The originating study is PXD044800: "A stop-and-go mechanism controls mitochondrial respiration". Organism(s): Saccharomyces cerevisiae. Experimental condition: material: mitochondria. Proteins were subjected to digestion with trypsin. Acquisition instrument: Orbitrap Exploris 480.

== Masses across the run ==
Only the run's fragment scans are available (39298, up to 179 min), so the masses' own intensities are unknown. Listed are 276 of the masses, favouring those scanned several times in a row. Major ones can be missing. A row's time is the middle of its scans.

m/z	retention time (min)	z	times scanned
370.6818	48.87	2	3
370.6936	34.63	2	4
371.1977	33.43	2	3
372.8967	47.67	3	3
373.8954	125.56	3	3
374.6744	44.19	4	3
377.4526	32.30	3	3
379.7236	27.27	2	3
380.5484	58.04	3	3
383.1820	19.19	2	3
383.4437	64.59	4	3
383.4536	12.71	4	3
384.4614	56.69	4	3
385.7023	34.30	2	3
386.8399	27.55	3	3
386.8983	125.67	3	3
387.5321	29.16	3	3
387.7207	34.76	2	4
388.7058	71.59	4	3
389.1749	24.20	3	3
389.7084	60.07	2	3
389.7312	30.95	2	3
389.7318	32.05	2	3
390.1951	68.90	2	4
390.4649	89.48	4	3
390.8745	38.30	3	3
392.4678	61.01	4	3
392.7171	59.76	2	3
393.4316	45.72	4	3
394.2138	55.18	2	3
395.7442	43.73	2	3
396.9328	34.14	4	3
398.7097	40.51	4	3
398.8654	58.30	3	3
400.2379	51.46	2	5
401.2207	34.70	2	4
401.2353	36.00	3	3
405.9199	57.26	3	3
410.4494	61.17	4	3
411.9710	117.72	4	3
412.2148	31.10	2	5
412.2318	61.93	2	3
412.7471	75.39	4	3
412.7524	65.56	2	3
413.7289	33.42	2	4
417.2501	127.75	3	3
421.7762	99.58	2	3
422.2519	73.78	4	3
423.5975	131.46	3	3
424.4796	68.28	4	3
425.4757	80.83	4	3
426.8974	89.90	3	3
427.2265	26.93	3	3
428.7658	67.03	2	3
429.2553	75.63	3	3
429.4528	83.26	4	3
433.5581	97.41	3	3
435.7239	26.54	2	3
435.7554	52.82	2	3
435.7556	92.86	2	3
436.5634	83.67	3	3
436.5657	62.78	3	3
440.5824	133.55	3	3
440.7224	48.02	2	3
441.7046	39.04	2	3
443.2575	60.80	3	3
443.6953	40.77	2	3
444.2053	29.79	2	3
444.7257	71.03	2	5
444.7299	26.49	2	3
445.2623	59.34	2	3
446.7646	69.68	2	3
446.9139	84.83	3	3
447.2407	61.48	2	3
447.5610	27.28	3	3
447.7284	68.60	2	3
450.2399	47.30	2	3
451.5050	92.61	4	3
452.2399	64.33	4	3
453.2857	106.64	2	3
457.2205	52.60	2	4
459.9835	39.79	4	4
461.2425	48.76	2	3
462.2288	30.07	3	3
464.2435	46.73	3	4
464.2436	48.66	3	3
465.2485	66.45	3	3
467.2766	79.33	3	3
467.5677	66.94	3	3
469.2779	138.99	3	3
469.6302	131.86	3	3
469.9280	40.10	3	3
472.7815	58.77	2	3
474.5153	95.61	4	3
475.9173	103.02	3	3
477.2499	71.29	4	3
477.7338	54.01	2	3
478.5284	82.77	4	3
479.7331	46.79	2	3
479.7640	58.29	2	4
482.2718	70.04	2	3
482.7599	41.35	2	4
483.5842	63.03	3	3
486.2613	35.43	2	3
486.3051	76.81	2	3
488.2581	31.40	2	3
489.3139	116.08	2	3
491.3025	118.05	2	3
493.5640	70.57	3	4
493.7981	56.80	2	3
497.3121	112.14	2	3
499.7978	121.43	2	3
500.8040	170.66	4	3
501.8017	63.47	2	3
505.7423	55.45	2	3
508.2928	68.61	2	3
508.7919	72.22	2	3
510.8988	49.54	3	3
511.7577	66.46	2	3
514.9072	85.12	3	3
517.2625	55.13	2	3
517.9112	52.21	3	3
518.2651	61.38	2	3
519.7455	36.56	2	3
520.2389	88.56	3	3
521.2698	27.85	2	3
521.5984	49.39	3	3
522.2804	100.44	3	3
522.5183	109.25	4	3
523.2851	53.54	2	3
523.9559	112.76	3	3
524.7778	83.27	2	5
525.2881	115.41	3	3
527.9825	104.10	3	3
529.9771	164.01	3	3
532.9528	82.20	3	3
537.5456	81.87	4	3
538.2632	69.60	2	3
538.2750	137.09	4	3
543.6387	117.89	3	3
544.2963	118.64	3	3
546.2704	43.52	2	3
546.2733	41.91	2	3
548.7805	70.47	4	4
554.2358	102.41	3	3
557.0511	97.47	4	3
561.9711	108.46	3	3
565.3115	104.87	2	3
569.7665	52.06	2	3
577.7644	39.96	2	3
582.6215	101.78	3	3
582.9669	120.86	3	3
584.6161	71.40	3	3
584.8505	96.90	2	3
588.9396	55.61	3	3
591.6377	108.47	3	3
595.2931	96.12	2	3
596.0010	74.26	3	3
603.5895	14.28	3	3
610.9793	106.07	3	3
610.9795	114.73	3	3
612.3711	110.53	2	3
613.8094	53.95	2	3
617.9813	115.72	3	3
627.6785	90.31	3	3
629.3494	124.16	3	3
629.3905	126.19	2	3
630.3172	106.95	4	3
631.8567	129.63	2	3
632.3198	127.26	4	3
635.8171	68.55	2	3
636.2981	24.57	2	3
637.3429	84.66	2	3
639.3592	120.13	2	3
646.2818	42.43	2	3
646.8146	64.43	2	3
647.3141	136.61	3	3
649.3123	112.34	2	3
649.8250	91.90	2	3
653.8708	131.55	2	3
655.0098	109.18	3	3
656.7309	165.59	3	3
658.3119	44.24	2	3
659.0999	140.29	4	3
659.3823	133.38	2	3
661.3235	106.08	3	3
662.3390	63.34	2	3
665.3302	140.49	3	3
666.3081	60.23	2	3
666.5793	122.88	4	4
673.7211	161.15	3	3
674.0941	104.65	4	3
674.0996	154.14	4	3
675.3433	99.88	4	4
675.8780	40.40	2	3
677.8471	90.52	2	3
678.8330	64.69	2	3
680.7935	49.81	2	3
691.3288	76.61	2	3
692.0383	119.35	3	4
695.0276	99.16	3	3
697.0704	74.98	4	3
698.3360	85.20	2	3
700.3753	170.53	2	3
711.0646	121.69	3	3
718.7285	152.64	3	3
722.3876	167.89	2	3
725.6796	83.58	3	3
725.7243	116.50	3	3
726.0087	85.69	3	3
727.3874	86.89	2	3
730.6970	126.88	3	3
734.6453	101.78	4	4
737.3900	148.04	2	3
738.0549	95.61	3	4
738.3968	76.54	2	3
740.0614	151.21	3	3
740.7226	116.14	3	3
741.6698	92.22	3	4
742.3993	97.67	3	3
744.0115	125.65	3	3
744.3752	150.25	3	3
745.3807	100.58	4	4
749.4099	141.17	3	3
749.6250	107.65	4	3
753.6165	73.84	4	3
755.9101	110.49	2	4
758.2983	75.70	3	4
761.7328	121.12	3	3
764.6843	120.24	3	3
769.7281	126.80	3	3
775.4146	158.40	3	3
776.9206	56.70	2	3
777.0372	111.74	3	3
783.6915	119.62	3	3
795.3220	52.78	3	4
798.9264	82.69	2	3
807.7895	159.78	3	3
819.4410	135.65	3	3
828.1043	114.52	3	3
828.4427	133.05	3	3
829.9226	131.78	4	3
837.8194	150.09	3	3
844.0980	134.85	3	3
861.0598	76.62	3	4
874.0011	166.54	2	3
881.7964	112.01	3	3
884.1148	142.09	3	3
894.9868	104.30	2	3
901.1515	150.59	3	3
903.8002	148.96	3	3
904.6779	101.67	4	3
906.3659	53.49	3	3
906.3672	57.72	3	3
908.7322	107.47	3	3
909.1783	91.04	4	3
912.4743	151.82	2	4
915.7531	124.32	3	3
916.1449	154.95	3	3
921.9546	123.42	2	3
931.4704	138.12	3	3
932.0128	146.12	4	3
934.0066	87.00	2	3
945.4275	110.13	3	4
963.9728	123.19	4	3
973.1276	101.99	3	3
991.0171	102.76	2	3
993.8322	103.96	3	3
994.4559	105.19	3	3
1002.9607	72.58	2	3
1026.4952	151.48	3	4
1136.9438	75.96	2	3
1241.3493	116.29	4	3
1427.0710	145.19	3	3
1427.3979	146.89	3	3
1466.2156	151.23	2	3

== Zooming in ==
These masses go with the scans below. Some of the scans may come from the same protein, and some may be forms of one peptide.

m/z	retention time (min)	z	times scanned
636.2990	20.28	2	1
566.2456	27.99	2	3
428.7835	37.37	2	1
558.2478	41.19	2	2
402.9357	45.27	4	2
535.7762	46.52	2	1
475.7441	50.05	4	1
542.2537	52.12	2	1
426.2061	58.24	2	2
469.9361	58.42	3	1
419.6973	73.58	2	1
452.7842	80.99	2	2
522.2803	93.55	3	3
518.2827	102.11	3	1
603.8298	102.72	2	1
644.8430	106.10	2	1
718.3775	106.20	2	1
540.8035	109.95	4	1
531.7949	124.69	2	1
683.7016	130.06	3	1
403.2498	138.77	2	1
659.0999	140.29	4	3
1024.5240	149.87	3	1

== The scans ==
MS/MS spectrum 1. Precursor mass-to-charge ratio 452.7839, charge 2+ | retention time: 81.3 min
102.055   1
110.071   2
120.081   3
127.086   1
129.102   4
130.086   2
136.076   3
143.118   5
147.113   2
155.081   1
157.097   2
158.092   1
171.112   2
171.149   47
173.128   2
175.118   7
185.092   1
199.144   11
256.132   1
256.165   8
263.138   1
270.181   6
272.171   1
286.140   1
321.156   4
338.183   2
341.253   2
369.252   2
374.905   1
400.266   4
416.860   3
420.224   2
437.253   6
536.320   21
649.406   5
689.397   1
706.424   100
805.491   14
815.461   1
Peak identities:
  175.118 y1
  338.183 y2
  437.253 y3
  536.320 y4
  649.406 y5
  706.424 y6
  805.491 y7
  199.144 b2
  256.165 b3
  369.252 b4
  158.092 y1-NH3
  321.156 y2-NH3
  420.224 y3-NH3
  689.397 y6-NH3
  171.149 a2
  341.253 a4
  129.102 int VG-CO
  143.118 int GI-CO
  157.097 int VG
  171.112 int GI
  263.138 int VY
  270.181 int VGI
  136.076 Imm-Y
Possible identities:
#1 VVGIVVYR (confident)

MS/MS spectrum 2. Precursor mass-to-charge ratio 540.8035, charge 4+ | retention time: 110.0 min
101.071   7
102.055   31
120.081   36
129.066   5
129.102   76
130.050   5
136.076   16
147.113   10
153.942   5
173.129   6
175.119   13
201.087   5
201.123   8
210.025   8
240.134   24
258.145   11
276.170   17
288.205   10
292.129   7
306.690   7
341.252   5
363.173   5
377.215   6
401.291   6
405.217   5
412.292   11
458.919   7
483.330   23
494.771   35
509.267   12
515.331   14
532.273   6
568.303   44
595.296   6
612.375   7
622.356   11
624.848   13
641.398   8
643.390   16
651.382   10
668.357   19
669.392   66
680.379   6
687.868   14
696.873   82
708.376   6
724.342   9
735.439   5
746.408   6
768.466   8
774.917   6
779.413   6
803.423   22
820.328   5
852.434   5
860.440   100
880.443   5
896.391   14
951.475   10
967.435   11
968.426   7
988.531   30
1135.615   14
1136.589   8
Peak identities:
  175.119 y1
  288.205 y2
  401.291 y3
  515.331 y4
  643.390 y6
  803.423 y7
  860.440 y8
  988.531 y9
  494.771 y9 2+
  1135.615 y10
  568.303 y10 2+
  624.848 y11 2+
  668.357 y12 2+
  696.873 y13 2+
  746.408 y14 2+
  774.917 y15 2+
  341.252 b3
  412.292 b4
  483.330 b5
  612.375 b6
  306.690 b6 2+
  669.392 b7
  768.466 b8
  687.868 y13-H2O 2+
  651.382 b7-H2O
  779.413 b16-NH3 2+
  641.398 a7
  101.071 int GA-CO
  129.066 int GA
  173.129 int SL-CO
  201.087 int AE
  201.123 int SL
  240.134 int GSL-H2O
  258.145 int GSL
  276.170 int FK
  102.055 Imm-E
  120.081 Imm-F
Possible identities:
#1 KIVAAEGVGSLFKGC[Carbamidomethyl]GANILR (confident)

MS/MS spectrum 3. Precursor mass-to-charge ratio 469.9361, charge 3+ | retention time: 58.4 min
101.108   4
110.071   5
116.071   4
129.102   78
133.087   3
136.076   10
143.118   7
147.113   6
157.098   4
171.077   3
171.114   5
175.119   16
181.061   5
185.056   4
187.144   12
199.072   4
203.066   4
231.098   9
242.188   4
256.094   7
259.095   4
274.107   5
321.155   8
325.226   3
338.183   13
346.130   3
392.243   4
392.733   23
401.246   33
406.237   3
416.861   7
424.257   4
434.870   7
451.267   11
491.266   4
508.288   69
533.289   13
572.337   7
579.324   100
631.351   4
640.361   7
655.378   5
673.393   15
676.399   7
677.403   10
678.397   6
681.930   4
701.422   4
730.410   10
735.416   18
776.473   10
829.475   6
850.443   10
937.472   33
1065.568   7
Peak identities:
  175.119 y1
  338.183 y2
  451.267 y3
  508.288 y4
  579.324 y5
  678.397 y6
  735.416 y7
  850.443 y8
  937.472 y9
  1065.568 y10
  533.289 y10 2+
  640.361 y12 2+
  673.393 b6
  730.410 b7
  829.475 b8
  321.155 y2-NH3
  491.266 y4-NH3
  631.351 y12-H2O 2+
  325.226 b3-H2O
  655.378 b6-H2O
  406.237 b8-H2O 2+
  101.108 a1
  129.102 int GV-CO
  143.118 int VA-CO
  157.098 int GV
  171.114 int VA
  185.056 int SD-H2O
  203.066 int SD
  242.188 int LK
  136.076 Imm-Y
Possible identities:
#1 KTLKSDGVAGLYR (confident)

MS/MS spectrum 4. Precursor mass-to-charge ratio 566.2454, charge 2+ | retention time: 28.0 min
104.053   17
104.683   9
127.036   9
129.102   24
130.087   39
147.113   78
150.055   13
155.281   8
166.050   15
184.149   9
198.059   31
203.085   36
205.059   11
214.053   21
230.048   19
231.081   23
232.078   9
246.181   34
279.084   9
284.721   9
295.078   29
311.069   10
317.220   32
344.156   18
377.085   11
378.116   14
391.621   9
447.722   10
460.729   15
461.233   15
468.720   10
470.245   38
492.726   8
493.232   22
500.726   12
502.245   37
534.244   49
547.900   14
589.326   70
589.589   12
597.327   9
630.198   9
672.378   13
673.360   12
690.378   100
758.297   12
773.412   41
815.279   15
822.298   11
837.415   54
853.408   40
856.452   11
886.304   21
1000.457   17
Peak identities:
  147.113 y1
  246.181 y2
  317.220 y3
  589.326 y6
  690.378 y7
  837.415 y8
  1000.457 y9
  500.726 y9 2+
  295.078 b2
  630.198 b5
  815.279 b7
  886.304 b8
  129.102 y1-H2O
  130.087 y1-NH3
  672.378 y7-H2O
  673.360 y7-NH3
  773.412 y8-CH4SO
  378.116 b3-CH4SO
  534.244 precursor-CH4SO 2+
  344.156 int SGQA
  104.053 Imm-M
Possible identities:
#1 MM[Dioxidation]M[Oxidation]TSGQAVK (probable)
#2 M[Dioxidation]MM[Oxidation]TSGQAVK (unlikely)

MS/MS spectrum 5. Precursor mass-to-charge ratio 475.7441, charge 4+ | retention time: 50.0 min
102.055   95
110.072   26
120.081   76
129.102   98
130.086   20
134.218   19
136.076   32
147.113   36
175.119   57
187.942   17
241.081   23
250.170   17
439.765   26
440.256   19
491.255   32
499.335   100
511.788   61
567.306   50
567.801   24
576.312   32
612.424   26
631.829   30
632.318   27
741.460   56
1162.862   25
Peak identities:
  175.119 y1
  499.335 y4
  250.170 y4 2+
  612.424 y5
  741.460 y6
  439.765 y7 2+
  511.788 y9 2+
  576.312 y10 2+
  491.255 b4
  567.306 y10-H2O 2+
  567.801 y10-NH3 2+
  631.829 y11-H2O 2+
  632.318 y11-NH3 2+
  102.055 Imm-E
  110.072 Imm-H
  120.081 Imm-F
Possible identities:
#1 KFSQEEESGHEIPVKR (confident)

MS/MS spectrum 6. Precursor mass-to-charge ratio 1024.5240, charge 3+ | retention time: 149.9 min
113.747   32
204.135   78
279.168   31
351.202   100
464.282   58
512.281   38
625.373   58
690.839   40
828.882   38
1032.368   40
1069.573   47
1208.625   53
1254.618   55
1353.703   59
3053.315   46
Peak identities:
  204.135 y2
  351.202 y3
  464.282 y4
  1208.625 y10
  1069.573 b11
  1254.618 b14
  1353.703 b15
Possible identities:
#1 GC[Carbamidomethyl]GANILRGVAGAGVISM[Oxidation]YDQLQM[Oxidation]ILFGK (probable)

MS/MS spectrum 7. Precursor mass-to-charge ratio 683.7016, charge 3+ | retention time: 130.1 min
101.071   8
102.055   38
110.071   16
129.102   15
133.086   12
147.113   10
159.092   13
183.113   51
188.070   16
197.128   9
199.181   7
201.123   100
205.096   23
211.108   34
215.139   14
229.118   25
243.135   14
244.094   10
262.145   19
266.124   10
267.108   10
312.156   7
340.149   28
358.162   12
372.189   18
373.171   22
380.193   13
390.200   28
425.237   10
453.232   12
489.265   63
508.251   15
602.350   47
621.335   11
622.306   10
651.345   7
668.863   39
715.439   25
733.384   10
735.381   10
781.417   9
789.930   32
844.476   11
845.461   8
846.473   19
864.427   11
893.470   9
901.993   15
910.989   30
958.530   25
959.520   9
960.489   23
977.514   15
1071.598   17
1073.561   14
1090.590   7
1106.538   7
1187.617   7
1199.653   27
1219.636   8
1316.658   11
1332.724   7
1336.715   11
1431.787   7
Peak identities:
  147.113 y1
  262.145 y2
  390.200 y3
  489.265 y4
  602.350 y5
  715.439 y6
  844.476 y7
  958.530 y8
  1071.598 y9
  1199.653 y10
  1336.715 y11
  668.863 y11 2+
  733.384 y12 2+
  789.930 y13 2+
  846.473 y14 2+
  910.989 y15 2+
  229.118 b2
  358.162 b3
  129.102 y1-H2O
  372.189 y3-H2O
  373.171 y3-NH3
  781.417 y13-NH3 2+
  901.993 y15-H2O 2+
  211.108 b2-H2O
  340.149 b3-H2O
  453.232 b4-H2O
  960.489 b8-H2O
  1073.561 b9-H2O
  1187.617 b10-H2O
  1316.658 b11-H2O
  102.055 a1
  201.123 a2
  215.139 int EI-CO
  243.135 int EI
  244.094 int NE
  266.124 int HQ
  267.108 int EH
  380.193 int LEH
  508.251 int LEHQ
  101.071 Imm-Q
  110.071 Imm-H
Possible identities:
#1 EVEILEHQLNELIVQDK (confident)

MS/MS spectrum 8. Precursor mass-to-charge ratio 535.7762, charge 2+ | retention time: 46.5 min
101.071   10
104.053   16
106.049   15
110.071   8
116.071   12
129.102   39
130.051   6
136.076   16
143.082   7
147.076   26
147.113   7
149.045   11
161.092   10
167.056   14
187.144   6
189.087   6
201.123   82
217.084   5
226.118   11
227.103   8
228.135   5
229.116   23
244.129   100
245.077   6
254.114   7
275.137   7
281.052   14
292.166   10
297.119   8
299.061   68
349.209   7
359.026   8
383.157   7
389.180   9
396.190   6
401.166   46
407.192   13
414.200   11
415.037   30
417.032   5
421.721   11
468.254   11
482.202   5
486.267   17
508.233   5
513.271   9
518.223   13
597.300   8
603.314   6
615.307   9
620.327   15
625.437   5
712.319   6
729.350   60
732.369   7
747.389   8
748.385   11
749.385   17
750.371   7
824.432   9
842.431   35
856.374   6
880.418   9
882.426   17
Peak identities:
  147.113 y1
  349.209 y3
  486.267 y4
  615.307 y5
  729.350 y6
  842.431 y7
  421.721 y7 2+
  229.116 b2
  129.102 y1-H2O
  468.254 y4-H2O
  597.300 y5-H2O
  712.319 y6-NH3
  824.432 y7-H2O
  201.123 a2
  482.202 int NEHT
  110.071 Imm-H
Possible identities:
#1 DLINEHTTK (probable)

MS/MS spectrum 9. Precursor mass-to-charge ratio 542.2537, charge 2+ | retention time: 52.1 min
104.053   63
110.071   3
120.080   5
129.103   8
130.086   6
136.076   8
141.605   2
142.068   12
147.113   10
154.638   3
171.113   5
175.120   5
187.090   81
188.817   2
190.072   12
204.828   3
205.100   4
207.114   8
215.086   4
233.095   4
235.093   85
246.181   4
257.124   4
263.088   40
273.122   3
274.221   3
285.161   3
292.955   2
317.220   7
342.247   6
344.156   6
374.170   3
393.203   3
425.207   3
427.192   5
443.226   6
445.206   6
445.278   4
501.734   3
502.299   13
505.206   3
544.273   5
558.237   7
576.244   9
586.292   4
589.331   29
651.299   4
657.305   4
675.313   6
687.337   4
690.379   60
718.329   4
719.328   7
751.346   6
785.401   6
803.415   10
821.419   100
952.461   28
Compared with scan 4, this peptide measures about 47.98 Da lighter. Recurring here: scan 4's y1, y2, y3, y6 and y7. Shifted by that mass: scan 4's y9 to 952.461.
Peak identities:
  147.113 y1
  246.181 y2
  317.220 y3
  445.278 y4
  502.299 y5
  589.331 y6
  690.379 y7
  821.419 y8
  952.461 y9
  263.088 b2
  129.103 y1-H2O
  130.086 y1-NH3
  803.415 y8-H2O
  235.093 a2
  171.113 int AV
  205.100 int MT-CO
  215.086 int MT-H2O
  233.095 int MT
  257.124 int GQA
  273.122 int SGQ
  344.156 int SGQA
  374.170 int TSGQ
  104.053 Imm-M
Possible identities:
#1 MMMTSGQAVK (confident)

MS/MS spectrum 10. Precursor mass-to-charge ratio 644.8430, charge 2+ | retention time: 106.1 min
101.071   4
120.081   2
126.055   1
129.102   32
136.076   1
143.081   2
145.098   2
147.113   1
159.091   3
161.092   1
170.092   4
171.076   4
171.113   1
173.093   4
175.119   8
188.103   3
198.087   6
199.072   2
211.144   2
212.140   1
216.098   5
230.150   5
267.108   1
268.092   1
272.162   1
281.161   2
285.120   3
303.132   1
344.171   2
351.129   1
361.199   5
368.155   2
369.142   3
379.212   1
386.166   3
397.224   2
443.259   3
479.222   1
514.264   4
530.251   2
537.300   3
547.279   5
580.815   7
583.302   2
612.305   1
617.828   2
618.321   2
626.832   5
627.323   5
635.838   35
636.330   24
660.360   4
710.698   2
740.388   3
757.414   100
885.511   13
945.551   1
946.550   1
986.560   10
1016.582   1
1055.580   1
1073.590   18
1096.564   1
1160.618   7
Peak identities:
  175.119 y1
  361.199 y2
  547.279 y3
  660.360 y4
  757.414 y5
  379.212 y5 2+
  885.511 y6
  443.259 y6 2+
  986.560 y7
  1073.590 y8
  537.300 y8 2+
  1160.618 y9
  580.815 y9 2+
  216.098 b2
  303.132 b3
  344.171 y2-NH3
  530.251 y3-NH3
  740.388 y5-NH3
  1055.580 y8-H2O
  198.087 b2-H2O
  199.072 b2-NH3
  285.120 b3-H2O
  386.166 b4-H2O
  514.264 b5-H2O
  612.305 b6-NH3
  1096.564 b9-H2O
  101.071 a1
  188.103 a2
  635.838 precursor-H2O 2+
  636.330 precursor-NH3 2+
  211.144 int PL
  212.140 int TK-H2O
  230.150 int TK
  397.224 int PLW
  583.302 int PLWW
  159.091 Imm-W
Possible identities:
#1 QSSTKPLWWR (confident)

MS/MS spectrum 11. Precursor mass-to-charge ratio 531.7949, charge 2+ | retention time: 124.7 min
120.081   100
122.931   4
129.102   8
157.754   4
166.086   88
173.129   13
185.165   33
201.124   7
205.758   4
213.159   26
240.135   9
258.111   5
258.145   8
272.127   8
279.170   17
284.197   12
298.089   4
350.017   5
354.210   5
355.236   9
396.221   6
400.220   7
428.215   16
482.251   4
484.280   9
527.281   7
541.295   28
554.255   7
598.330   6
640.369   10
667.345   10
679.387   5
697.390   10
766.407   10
Peak identities:
  166.086 y1
  279.170 y2
  213.159 b2
  284.197 b3
  355.236 b4
  484.280 b5
  541.295 b6
  640.369 b7
  697.390 b8
  679.387 b8-H2O
  766.407 b9-H2O
  185.165 a2
  173.129 int SL-CO
  201.124 int SL
  240.135 int GSL-H2O
  258.111 int AEG
  258.145 int GSL
  272.127 int AAE
  120.081 Imm-F
Possible identities:
#1 IVAAEGVGSLF (confident)

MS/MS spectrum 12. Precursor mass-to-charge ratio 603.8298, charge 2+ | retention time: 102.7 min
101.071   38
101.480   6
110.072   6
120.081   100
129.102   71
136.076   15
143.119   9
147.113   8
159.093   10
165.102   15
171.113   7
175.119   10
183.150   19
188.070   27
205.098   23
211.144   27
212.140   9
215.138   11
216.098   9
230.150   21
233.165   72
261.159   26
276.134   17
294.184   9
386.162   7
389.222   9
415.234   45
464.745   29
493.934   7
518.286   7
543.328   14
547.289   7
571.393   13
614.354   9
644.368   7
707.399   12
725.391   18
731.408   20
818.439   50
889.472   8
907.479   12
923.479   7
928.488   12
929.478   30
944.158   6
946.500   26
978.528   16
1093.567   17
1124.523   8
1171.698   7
Peak identities:
  205.098 y1
  415.234 y3
  543.328 y4
  731.408 y6
  818.439 y7
  946.500 y8
  1093.567 y9
  547.289 y9 2+
  261.159 b2
  389.222 b3
  889.472 b8
  928.488 y8-H2O
  929.478 y8-NH3
  464.745 y8-H2O 2+
  233.165 a2
  183.150 int PL-CO
  211.144 int PL
  212.140 int TK-H2O
  216.098 int QS
  230.150 int TK
  276.134 int FQ
  101.071 Imm-Q
  120.081 Imm-F
  159.093 Imm-W
Possible identities:
#1 IFQSSTKPLW (confident)

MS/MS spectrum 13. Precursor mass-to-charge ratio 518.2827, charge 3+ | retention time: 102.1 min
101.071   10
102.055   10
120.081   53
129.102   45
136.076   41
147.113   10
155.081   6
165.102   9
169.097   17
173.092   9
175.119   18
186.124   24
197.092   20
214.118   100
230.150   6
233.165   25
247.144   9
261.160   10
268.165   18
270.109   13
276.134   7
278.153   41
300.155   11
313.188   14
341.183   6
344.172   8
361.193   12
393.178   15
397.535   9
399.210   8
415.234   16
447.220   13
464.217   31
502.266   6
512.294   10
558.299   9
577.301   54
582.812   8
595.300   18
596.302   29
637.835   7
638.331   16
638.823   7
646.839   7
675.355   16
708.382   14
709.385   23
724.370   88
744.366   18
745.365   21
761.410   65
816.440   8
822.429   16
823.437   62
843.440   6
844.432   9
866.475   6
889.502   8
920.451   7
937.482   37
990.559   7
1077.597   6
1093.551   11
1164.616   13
Relative to scan 12, the neutral mass is about 346.18 Da heavier. The peaks in common include that scan's b2. Shifted by that mass: that scan's y3 to 761.410 (y5 here), y4 to 889.502 (y6 here), y6 to 1077.597 (y8 here), y7 to 1164.616 (y9 here).
Peak identities:
  175.119 y1
  361.193 y2
  761.410 y5
  889.502 y6
  990.559 y7
  1077.597 y8
  1164.616 y9
  582.812 y9 2+
  646.839 y10 2+
  261.160 b2
  344.172 y2-NH3
  637.835 y10-H2O 2+
  638.331 y10-NH3 2+
  233.165 a2
  101.071 Imm-Q
  120.081 Imm-F
Possible identities:
#1 IFQSSTKPLW[Trp->Kynurenin]WR (probable)

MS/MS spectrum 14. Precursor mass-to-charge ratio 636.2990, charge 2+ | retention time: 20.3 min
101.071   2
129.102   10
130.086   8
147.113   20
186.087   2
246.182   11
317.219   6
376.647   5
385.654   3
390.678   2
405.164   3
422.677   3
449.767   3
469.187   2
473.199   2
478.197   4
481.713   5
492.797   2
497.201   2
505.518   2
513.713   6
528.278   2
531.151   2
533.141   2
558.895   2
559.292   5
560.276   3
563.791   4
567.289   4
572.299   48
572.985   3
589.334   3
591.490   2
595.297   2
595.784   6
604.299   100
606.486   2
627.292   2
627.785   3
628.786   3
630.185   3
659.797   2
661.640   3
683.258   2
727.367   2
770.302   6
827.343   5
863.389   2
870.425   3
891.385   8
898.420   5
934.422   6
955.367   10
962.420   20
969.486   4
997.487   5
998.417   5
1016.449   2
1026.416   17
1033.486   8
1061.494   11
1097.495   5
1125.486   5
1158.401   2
Peak identities:
  147.113 y1
  246.182 y2
  317.219 y3
  589.334 y6
  770.302 b6
  385.654 b6 2+
  478.197 b8 2+
  1026.416 b9
  513.713 b9 2+
  1125.486 b10
  129.102 y1-H2O
  130.086 y1-NH3
  572.299 y6-NH3
  376.647 b6-H2O 2+
  405.164 b7-H2O 2+
  891.385 b8-CH4SO
  469.187 b8-H2O 2+
  962.420 b9-CH4SO
  1061.494 b10-CH4SO
  998.417 a9
  1097.495 a10
  604.299 precursor-CH4SO 2+
  627.292 precursor-H2O 2+
  627.785 precursor-NH3 2+
  101.071 Imm-Q
Possible identities:
#1 RMM[Oxidation]M[Oxidation]TSGQAVK (possible)
#2 RM[Oxidation]MM[Oxidation]TSGQAVK (unlikely)
#3 RM[Oxidation]M[Oxidation]MTSGQAVK (unlikely)

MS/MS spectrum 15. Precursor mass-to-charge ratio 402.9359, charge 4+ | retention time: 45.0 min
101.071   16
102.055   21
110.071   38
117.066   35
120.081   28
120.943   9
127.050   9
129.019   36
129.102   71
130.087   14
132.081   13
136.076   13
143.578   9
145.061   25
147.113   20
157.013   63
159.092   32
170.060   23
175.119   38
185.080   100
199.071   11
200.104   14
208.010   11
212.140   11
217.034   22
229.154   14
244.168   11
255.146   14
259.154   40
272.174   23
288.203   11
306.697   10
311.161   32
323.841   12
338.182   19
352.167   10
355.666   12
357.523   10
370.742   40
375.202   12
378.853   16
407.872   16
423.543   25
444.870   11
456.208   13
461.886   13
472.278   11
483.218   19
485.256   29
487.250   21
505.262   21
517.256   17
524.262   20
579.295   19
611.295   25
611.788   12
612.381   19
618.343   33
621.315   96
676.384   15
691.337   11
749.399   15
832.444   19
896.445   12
Peak identities:
  175.119 y1
  338.182 y2
  524.262 y3
  621.315 y4
  311.161 y4 2+
  896.445 y6
  517.256 y7 2+
  378.853 y8 3+
  611.295 y9 2+
  145.061 b2
  832.444 y6-CH4SO
  485.256 y7-CH4SO 2+
  579.295 y9-CH4SO 2+
  127.050 b2-H2O
  117.066 a2
  102.055 Imm-E
  110.071 Imm-H
  136.076 Imm-Y
  159.092 Imm-W
Possible identities:
#1 GSNESTHM[Oxidation]KPWYR (confident)

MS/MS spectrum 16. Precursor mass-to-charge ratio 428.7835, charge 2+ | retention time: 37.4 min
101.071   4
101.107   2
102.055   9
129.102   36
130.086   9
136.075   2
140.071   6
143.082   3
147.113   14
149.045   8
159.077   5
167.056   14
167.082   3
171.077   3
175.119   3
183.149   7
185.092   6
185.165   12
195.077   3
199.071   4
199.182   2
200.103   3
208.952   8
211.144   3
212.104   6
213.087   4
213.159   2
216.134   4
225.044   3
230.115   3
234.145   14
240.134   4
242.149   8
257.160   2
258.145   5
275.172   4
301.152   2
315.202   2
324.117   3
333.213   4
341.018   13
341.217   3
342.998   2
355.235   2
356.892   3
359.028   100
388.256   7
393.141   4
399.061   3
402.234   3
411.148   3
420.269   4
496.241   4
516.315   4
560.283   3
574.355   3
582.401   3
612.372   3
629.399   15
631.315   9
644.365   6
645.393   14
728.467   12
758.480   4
Peak identities:
  147.113 y1
  275.172 y2
  388.256 y3
  516.315 y4
  629.399 y5
  315.202 y5 2+
  728.467 y6
  582.401 b5
  129.102 y1-H2O
  130.086 y1-NH3
  257.160 y2-H2O
  258.145 y2-NH3
  612.372 y5-NH3
  211.144 b2-NH3
  101.107 a1
  420.269 precursor-NH3 2+
  101.071 Imm-Q
Possible identities:
#1 KVIQLQK (confident)

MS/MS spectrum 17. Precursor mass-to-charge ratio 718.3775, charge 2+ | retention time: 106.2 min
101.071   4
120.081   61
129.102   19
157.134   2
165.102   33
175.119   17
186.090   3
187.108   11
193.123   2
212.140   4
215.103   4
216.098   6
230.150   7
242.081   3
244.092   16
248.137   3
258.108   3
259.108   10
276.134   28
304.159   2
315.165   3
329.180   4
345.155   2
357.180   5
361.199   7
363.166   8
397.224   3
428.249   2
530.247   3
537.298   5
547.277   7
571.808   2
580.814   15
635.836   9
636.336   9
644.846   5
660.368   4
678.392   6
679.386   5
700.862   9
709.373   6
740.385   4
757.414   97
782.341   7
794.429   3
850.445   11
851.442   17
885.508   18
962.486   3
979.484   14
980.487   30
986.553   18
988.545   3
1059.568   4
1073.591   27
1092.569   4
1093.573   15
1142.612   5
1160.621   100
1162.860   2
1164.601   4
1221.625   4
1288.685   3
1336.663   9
Against scan 10, the neutral mass is about 147.07 Da heavier. The peaks in common include scan 10's y4, y5, y6, y7, y8, y8 2+, y9 and y9 2+. Moved by the same mass: scan 10's b2 to 363.166 (b3 here).
Peak identities:
  175.119 y1
  361.199 y2
  547.277 y3
  660.368 y4
  757.414 y5
  885.508 y6
  986.553 y7
  1073.591 y8
  537.298 y8 2+
  1160.621 y9
  580.814 y9 2+
  1288.685 y10
  644.846 y10 2+
  276.134 b2
  363.166 b3
  530.247 y3-NH3
  740.385 y5-NH3
  1142.612 y9-H2O
  571.808 y9-H2O 2+
  635.836 y10-H2O 2+
  636.336 y10-NH3 2+
  259.108 b2-NH3
  345.155 b3-H2O
  248.137 a2
  709.373 precursor-H2O 2+
  212.140 int TK-H2O
  216.098 int QS
  230.150 int TK
  397.224 int PLW
  101.071 Imm-Q
  120.081 Imm-F
Possible identities:
#1 FQSSTKPLWWR (confident)

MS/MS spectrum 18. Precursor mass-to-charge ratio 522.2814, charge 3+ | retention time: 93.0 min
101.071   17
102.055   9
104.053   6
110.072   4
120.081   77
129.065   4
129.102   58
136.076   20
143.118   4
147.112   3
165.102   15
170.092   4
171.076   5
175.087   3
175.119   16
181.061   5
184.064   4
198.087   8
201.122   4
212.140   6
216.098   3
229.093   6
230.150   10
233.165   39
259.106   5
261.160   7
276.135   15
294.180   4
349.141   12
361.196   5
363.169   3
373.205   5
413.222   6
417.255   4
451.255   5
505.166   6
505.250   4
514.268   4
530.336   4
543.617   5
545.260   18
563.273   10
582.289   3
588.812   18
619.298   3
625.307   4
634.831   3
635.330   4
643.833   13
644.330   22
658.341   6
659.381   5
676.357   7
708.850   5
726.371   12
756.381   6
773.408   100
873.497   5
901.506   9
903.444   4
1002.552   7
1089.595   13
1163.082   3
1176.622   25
Relative to scan 13, this peptide measures about 12.00 Da heavier. Recurring here: that scan's b2, y1 and y2. Shifted by that mass, divided by the ion's charge: that scan's y5 to 773.408, y6 to 901.506, y8 to 1089.595, y9 to 1176.622, y9 2+ to 588.812.
Peak identities:
  175.119 y1
  361.196 y2
  676.357 y4
  773.408 y5
  901.506 y6
  451.255 y6 2+
  1089.595 y8
  1176.622 y9
  588.812 y9 2+
  726.371 y11 2+
  261.160 b2
  563.273 b5
  1002.552 b9
  545.260 y3-H2O
  658.341 y4-H2O
  756.381 y5-NH3
  643.833 y10-H2O 2+
  644.330 y10-NH3 2+
  233.165 a2
  198.087 int QS-H2O
  212.140 int TK-H2O
  216.098 int QS
  230.150 int TK
  276.135 int FQ
  101.071 Imm-Q
  120.081 Imm-F
Possible identities:
#1 IFQSSTKPLW[Oxidation]WR (likely)

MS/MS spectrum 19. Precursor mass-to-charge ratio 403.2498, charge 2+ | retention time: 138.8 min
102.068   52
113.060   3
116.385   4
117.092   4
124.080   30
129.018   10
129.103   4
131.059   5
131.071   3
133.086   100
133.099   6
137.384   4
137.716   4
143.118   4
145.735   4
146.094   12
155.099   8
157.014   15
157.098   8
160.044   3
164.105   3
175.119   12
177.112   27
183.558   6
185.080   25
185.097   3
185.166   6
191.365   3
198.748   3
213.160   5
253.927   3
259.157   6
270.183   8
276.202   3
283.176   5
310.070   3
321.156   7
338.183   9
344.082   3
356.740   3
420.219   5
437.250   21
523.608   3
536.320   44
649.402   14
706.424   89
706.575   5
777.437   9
Compared with scan 1, the neutral mass is about 99.07 Da lighter. The peaks in common include that scan's y1, y2, y3, y4, y5 and y6. Shifted by that mass: that scan's b3 to 157.098 (b2 here), b4 to 270.183 (b3 here).
Peak identities:
  175.119 y1
  338.183 y2
  437.250 y3
  536.320 y4
  649.402 y5
  706.424 y6
  157.098 b2
  270.183 b3
  321.156 y2-NH3
  420.219 y3-NH3
  129.103 a2
Possible identities:
#1 VGIVVYR (confident)

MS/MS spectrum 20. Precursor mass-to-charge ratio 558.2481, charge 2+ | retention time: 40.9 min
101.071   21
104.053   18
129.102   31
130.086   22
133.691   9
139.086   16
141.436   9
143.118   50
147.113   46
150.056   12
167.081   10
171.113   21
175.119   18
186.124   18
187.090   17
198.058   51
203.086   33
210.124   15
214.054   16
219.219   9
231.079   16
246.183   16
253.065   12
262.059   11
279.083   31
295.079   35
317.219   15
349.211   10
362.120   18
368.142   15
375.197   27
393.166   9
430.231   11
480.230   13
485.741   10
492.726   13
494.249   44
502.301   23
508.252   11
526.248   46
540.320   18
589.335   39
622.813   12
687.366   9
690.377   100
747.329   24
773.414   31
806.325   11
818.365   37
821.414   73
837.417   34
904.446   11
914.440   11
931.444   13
Compared with scan 4, this peptide measures about 15.99 Da lighter. Recurring here: that scan's y1, y2, y3, y6, y7 and y8. Shifted by that mass, divided by the ion's charge: scan 4's b2 to 279.083, y9 2+ to 492.726.
Peak identities:
  147.113 y1
  246.183 y2
  317.219 y3
  502.301 y5
  589.335 y6
  690.377 y7
  837.417 y8
  492.726 y9 2+
  279.083 b2
  129.102 y1-H2O
  130.086 y1-NH3
  773.414 y8-CH4SO
  362.120 b3-CH4SO
  806.325 b8-CH4SO
  526.248 precursor-CH4SO 2+
  101.071 Imm-Q
  104.053 Imm-M
Possible identities:
#1 MM[Oxidation]M[Oxidation]TSGQAVK (likely)
#2 M[Oxidation]MM[Oxidation]TSGQAVK (unlikely)
#3 M[Oxidation]M[Oxidation]MTSGQAVK (unlikely)

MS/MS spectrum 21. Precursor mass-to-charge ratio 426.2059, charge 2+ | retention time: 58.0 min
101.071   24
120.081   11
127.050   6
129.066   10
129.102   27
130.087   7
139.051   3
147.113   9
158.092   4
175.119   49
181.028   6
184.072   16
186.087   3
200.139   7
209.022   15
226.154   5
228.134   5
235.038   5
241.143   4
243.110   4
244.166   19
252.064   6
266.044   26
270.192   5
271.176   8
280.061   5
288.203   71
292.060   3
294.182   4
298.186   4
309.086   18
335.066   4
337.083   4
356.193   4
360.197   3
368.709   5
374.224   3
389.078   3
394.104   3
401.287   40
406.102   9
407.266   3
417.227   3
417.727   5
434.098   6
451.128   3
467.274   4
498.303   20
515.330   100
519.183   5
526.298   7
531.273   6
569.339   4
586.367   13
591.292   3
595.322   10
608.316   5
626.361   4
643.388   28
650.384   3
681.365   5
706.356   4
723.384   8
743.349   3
Relative to scan 2, the neutral mass is about 1308.79 Da lighter. The peaks in common include that scan's y1, y2, y3, y4 and y6.
Peak identities:
  175.119 y1
  288.203 y2
  401.287 y3
  515.330 y4
  586.367 y5
  643.388 y6
  209.022 b2
  266.044 b3
  337.083 b4
  451.128 b5
  158.092 y1-NH3
  270.192 y2-H2O
  271.176 y2-NH3
  498.303 y4-NH3
  569.339 y5-NH3
  626.361 y6-NH3
  434.098 b5-NH3
  181.028 a2
  309.086 a4
  101.071 int GA-CO
  129.066 int GA
  186.087 int AN
  200.139 int NI-CO
  228.134 int NI
  243.110 int GAN
  280.061 int C[Trioxidation]GA
  356.193 int GANI
  394.104 int C[Trioxidation]GAN
Possible identities:
#1 GC[Trioxidation]GANILR (probable)

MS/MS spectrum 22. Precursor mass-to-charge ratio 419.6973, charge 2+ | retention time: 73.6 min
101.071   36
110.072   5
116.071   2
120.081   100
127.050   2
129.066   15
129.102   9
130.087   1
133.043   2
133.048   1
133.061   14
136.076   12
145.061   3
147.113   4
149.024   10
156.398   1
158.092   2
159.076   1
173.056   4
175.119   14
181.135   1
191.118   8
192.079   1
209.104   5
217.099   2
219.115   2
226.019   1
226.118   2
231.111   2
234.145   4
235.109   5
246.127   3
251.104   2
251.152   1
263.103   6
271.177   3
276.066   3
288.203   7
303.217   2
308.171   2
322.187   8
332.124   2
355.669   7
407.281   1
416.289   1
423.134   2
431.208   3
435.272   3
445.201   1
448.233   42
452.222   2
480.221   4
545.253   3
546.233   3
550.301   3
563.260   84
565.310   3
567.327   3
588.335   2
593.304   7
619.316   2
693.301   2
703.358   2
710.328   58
Peak identities:
  175.119 y1
  288.203 y2
  448.233 y3
  563.260 y4
  710.328 y5
  355.669 y5 2+
  129.066 b2
  158.092 y1-NH3
  271.177 y2-NH3
  431.208 y3-NH3
  545.253 y4-H2O
  546.233 y4-NH3
  693.301 y5-NH3
  101.071 a2
  191.118 int AF-CO
  219.115 int AF
  235.109 int FD-CO
  263.103 int FD
  276.066 int DC[Carbamidomethyl]
  423.134 int FDC[Carbamidomethyl]
  120.081 Imm-F
  133.043 Imm-C(cam)
Possible identities:
#1 GAFDC[Carbamidomethyl]LR (confident)

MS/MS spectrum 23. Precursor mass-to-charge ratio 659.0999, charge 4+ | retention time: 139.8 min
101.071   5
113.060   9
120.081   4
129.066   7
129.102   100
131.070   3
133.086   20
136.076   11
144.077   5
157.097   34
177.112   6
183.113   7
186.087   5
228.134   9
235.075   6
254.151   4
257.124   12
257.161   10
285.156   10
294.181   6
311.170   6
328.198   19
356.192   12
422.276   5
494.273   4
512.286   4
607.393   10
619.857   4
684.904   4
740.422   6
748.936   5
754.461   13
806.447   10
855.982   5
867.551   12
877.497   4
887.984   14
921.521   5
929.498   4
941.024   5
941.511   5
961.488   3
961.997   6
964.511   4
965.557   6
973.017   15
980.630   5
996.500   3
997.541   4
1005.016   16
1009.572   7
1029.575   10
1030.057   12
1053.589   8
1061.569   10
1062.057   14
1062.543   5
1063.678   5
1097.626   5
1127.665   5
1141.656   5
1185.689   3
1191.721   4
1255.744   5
Peak identities:
  294.181 y2
  422.276 y3
  607.393 y5
  754.461 y6
  867.551 y7
  980.630 y8
  1127.665 y9
  684.904 y11 2+
  748.936 y12 2+
  806.447 y13 2+
  887.984 y14 2+
  1005.016 y16 2+
  157.097 b2
  228.134 b3
  285.156 b4
  356.192 b5
  512.286 b7
  1191.721 y10-CH4SO
  619.857 y10-NH3 2+
  740.422 y12-NH3 2+
  855.982 y14-CH4SO 2+
  973.017 y16-CH4SO 2+
  996.500 y16-NH3 2+
  494.273 b7-H2O
  129.102 a2
  257.161 a4
  328.198 a5
  129.066 int AG
  186.087 int GAG
  235.075 int SM[Oxidation]
  257.124 int AGAG
  101.071 Imm-Q
  120.081 Imm-F
  136.076 Imm-Y
Possible identities:
#1 GVAGAGVISM[Oxidation]YDQLQM[Oxidation]ILFGKKFK (confident)

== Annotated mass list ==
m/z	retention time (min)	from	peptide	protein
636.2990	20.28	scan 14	RMM[Oxidation]M[Oxidation]TSGQAVK (site uncertain)	PET9 (or a close relative)
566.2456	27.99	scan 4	MM[Dioxidation]M[Oxidation]TSGQAVK (site uncertain)	PET9 (or a close relative)
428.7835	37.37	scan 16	KVIQLQK	COX7
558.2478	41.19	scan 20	MM[Oxidation]M[Oxidation]TSGQAVK (site uncertain)	PET9 (or a close relative)
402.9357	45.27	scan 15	GSNESTHM[Oxidation]KPWYR	INA17
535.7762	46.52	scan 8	DLINEHTTK	INA17
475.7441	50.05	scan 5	KFSQEEESGHEIPVKR	INA17
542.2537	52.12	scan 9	MMMTSGQAVK	PET9 (or a close relative)
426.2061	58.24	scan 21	GC[Trioxidation]GANILR	PET9 (or a close relative)
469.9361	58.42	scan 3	KTLKSDGVAGLYR	PET9
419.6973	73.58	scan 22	GAFDC[Carbamidomethyl]LR	PET9
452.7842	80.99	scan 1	VVGIVVYR	PET9 (or a close relative)
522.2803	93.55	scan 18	IFQSSTKPLW[Oxidation]WR (uncertain)	COX7, if the peptide is right
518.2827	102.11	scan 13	IFQSSTKPLW[Trp->Kynurenin]WR	COX7
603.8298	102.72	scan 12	IFQSSTKPLW	COX7
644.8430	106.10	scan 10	QSSTKPLWWR	COX7
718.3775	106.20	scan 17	FQSSTKPLWWR	COX7
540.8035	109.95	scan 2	KIVAAEGVGSLFKGC[Carbamidomethyl]GANILR	PET9
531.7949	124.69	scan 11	IVAAEGVGSLF	PET9
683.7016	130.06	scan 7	EVEILEHQLNELIVQDK	INA17
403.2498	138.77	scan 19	VGIVVYR	PET9 (or a close relative)
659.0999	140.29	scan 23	GVAGAGVISM[Oxidation]YDQLQM[Oxidation]ILFGKKFK	PET9
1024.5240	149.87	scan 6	GC[Carbamidomethyl]GANILRGVAGAGVISM[Oxidation]YDQLQM[Oxidation]ILFGK	PET9

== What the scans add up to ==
- Scans 1, 2, 3, 4, 6, 9, 11, 14, 19, 20, 21, 22 and 23: 11 peptides of ADP,ATP carrier protein 2 (PET9, P18239). These scans cover residues 179-191, 197-204, 254-264 and 267-318 of its 318 residues. 5 of the peptides could also come from a close relative.
- Scans 5, 7, 8 and 15: 4 peptides of Inner membrane assembly complex subunit 17 (INA17, Q02888). These scans cover residues 68-76, 88-103, 141-157 and 166-178 of its 182 residues.
- Scans 10, 12, 13, 16 and 17: 5 peptides of Cytochrome c oxidase subunit 7, mitochondrial (COX7, P10174). These scans cover residues 4-22 of its 60 residues. Scan 18 may belong here too.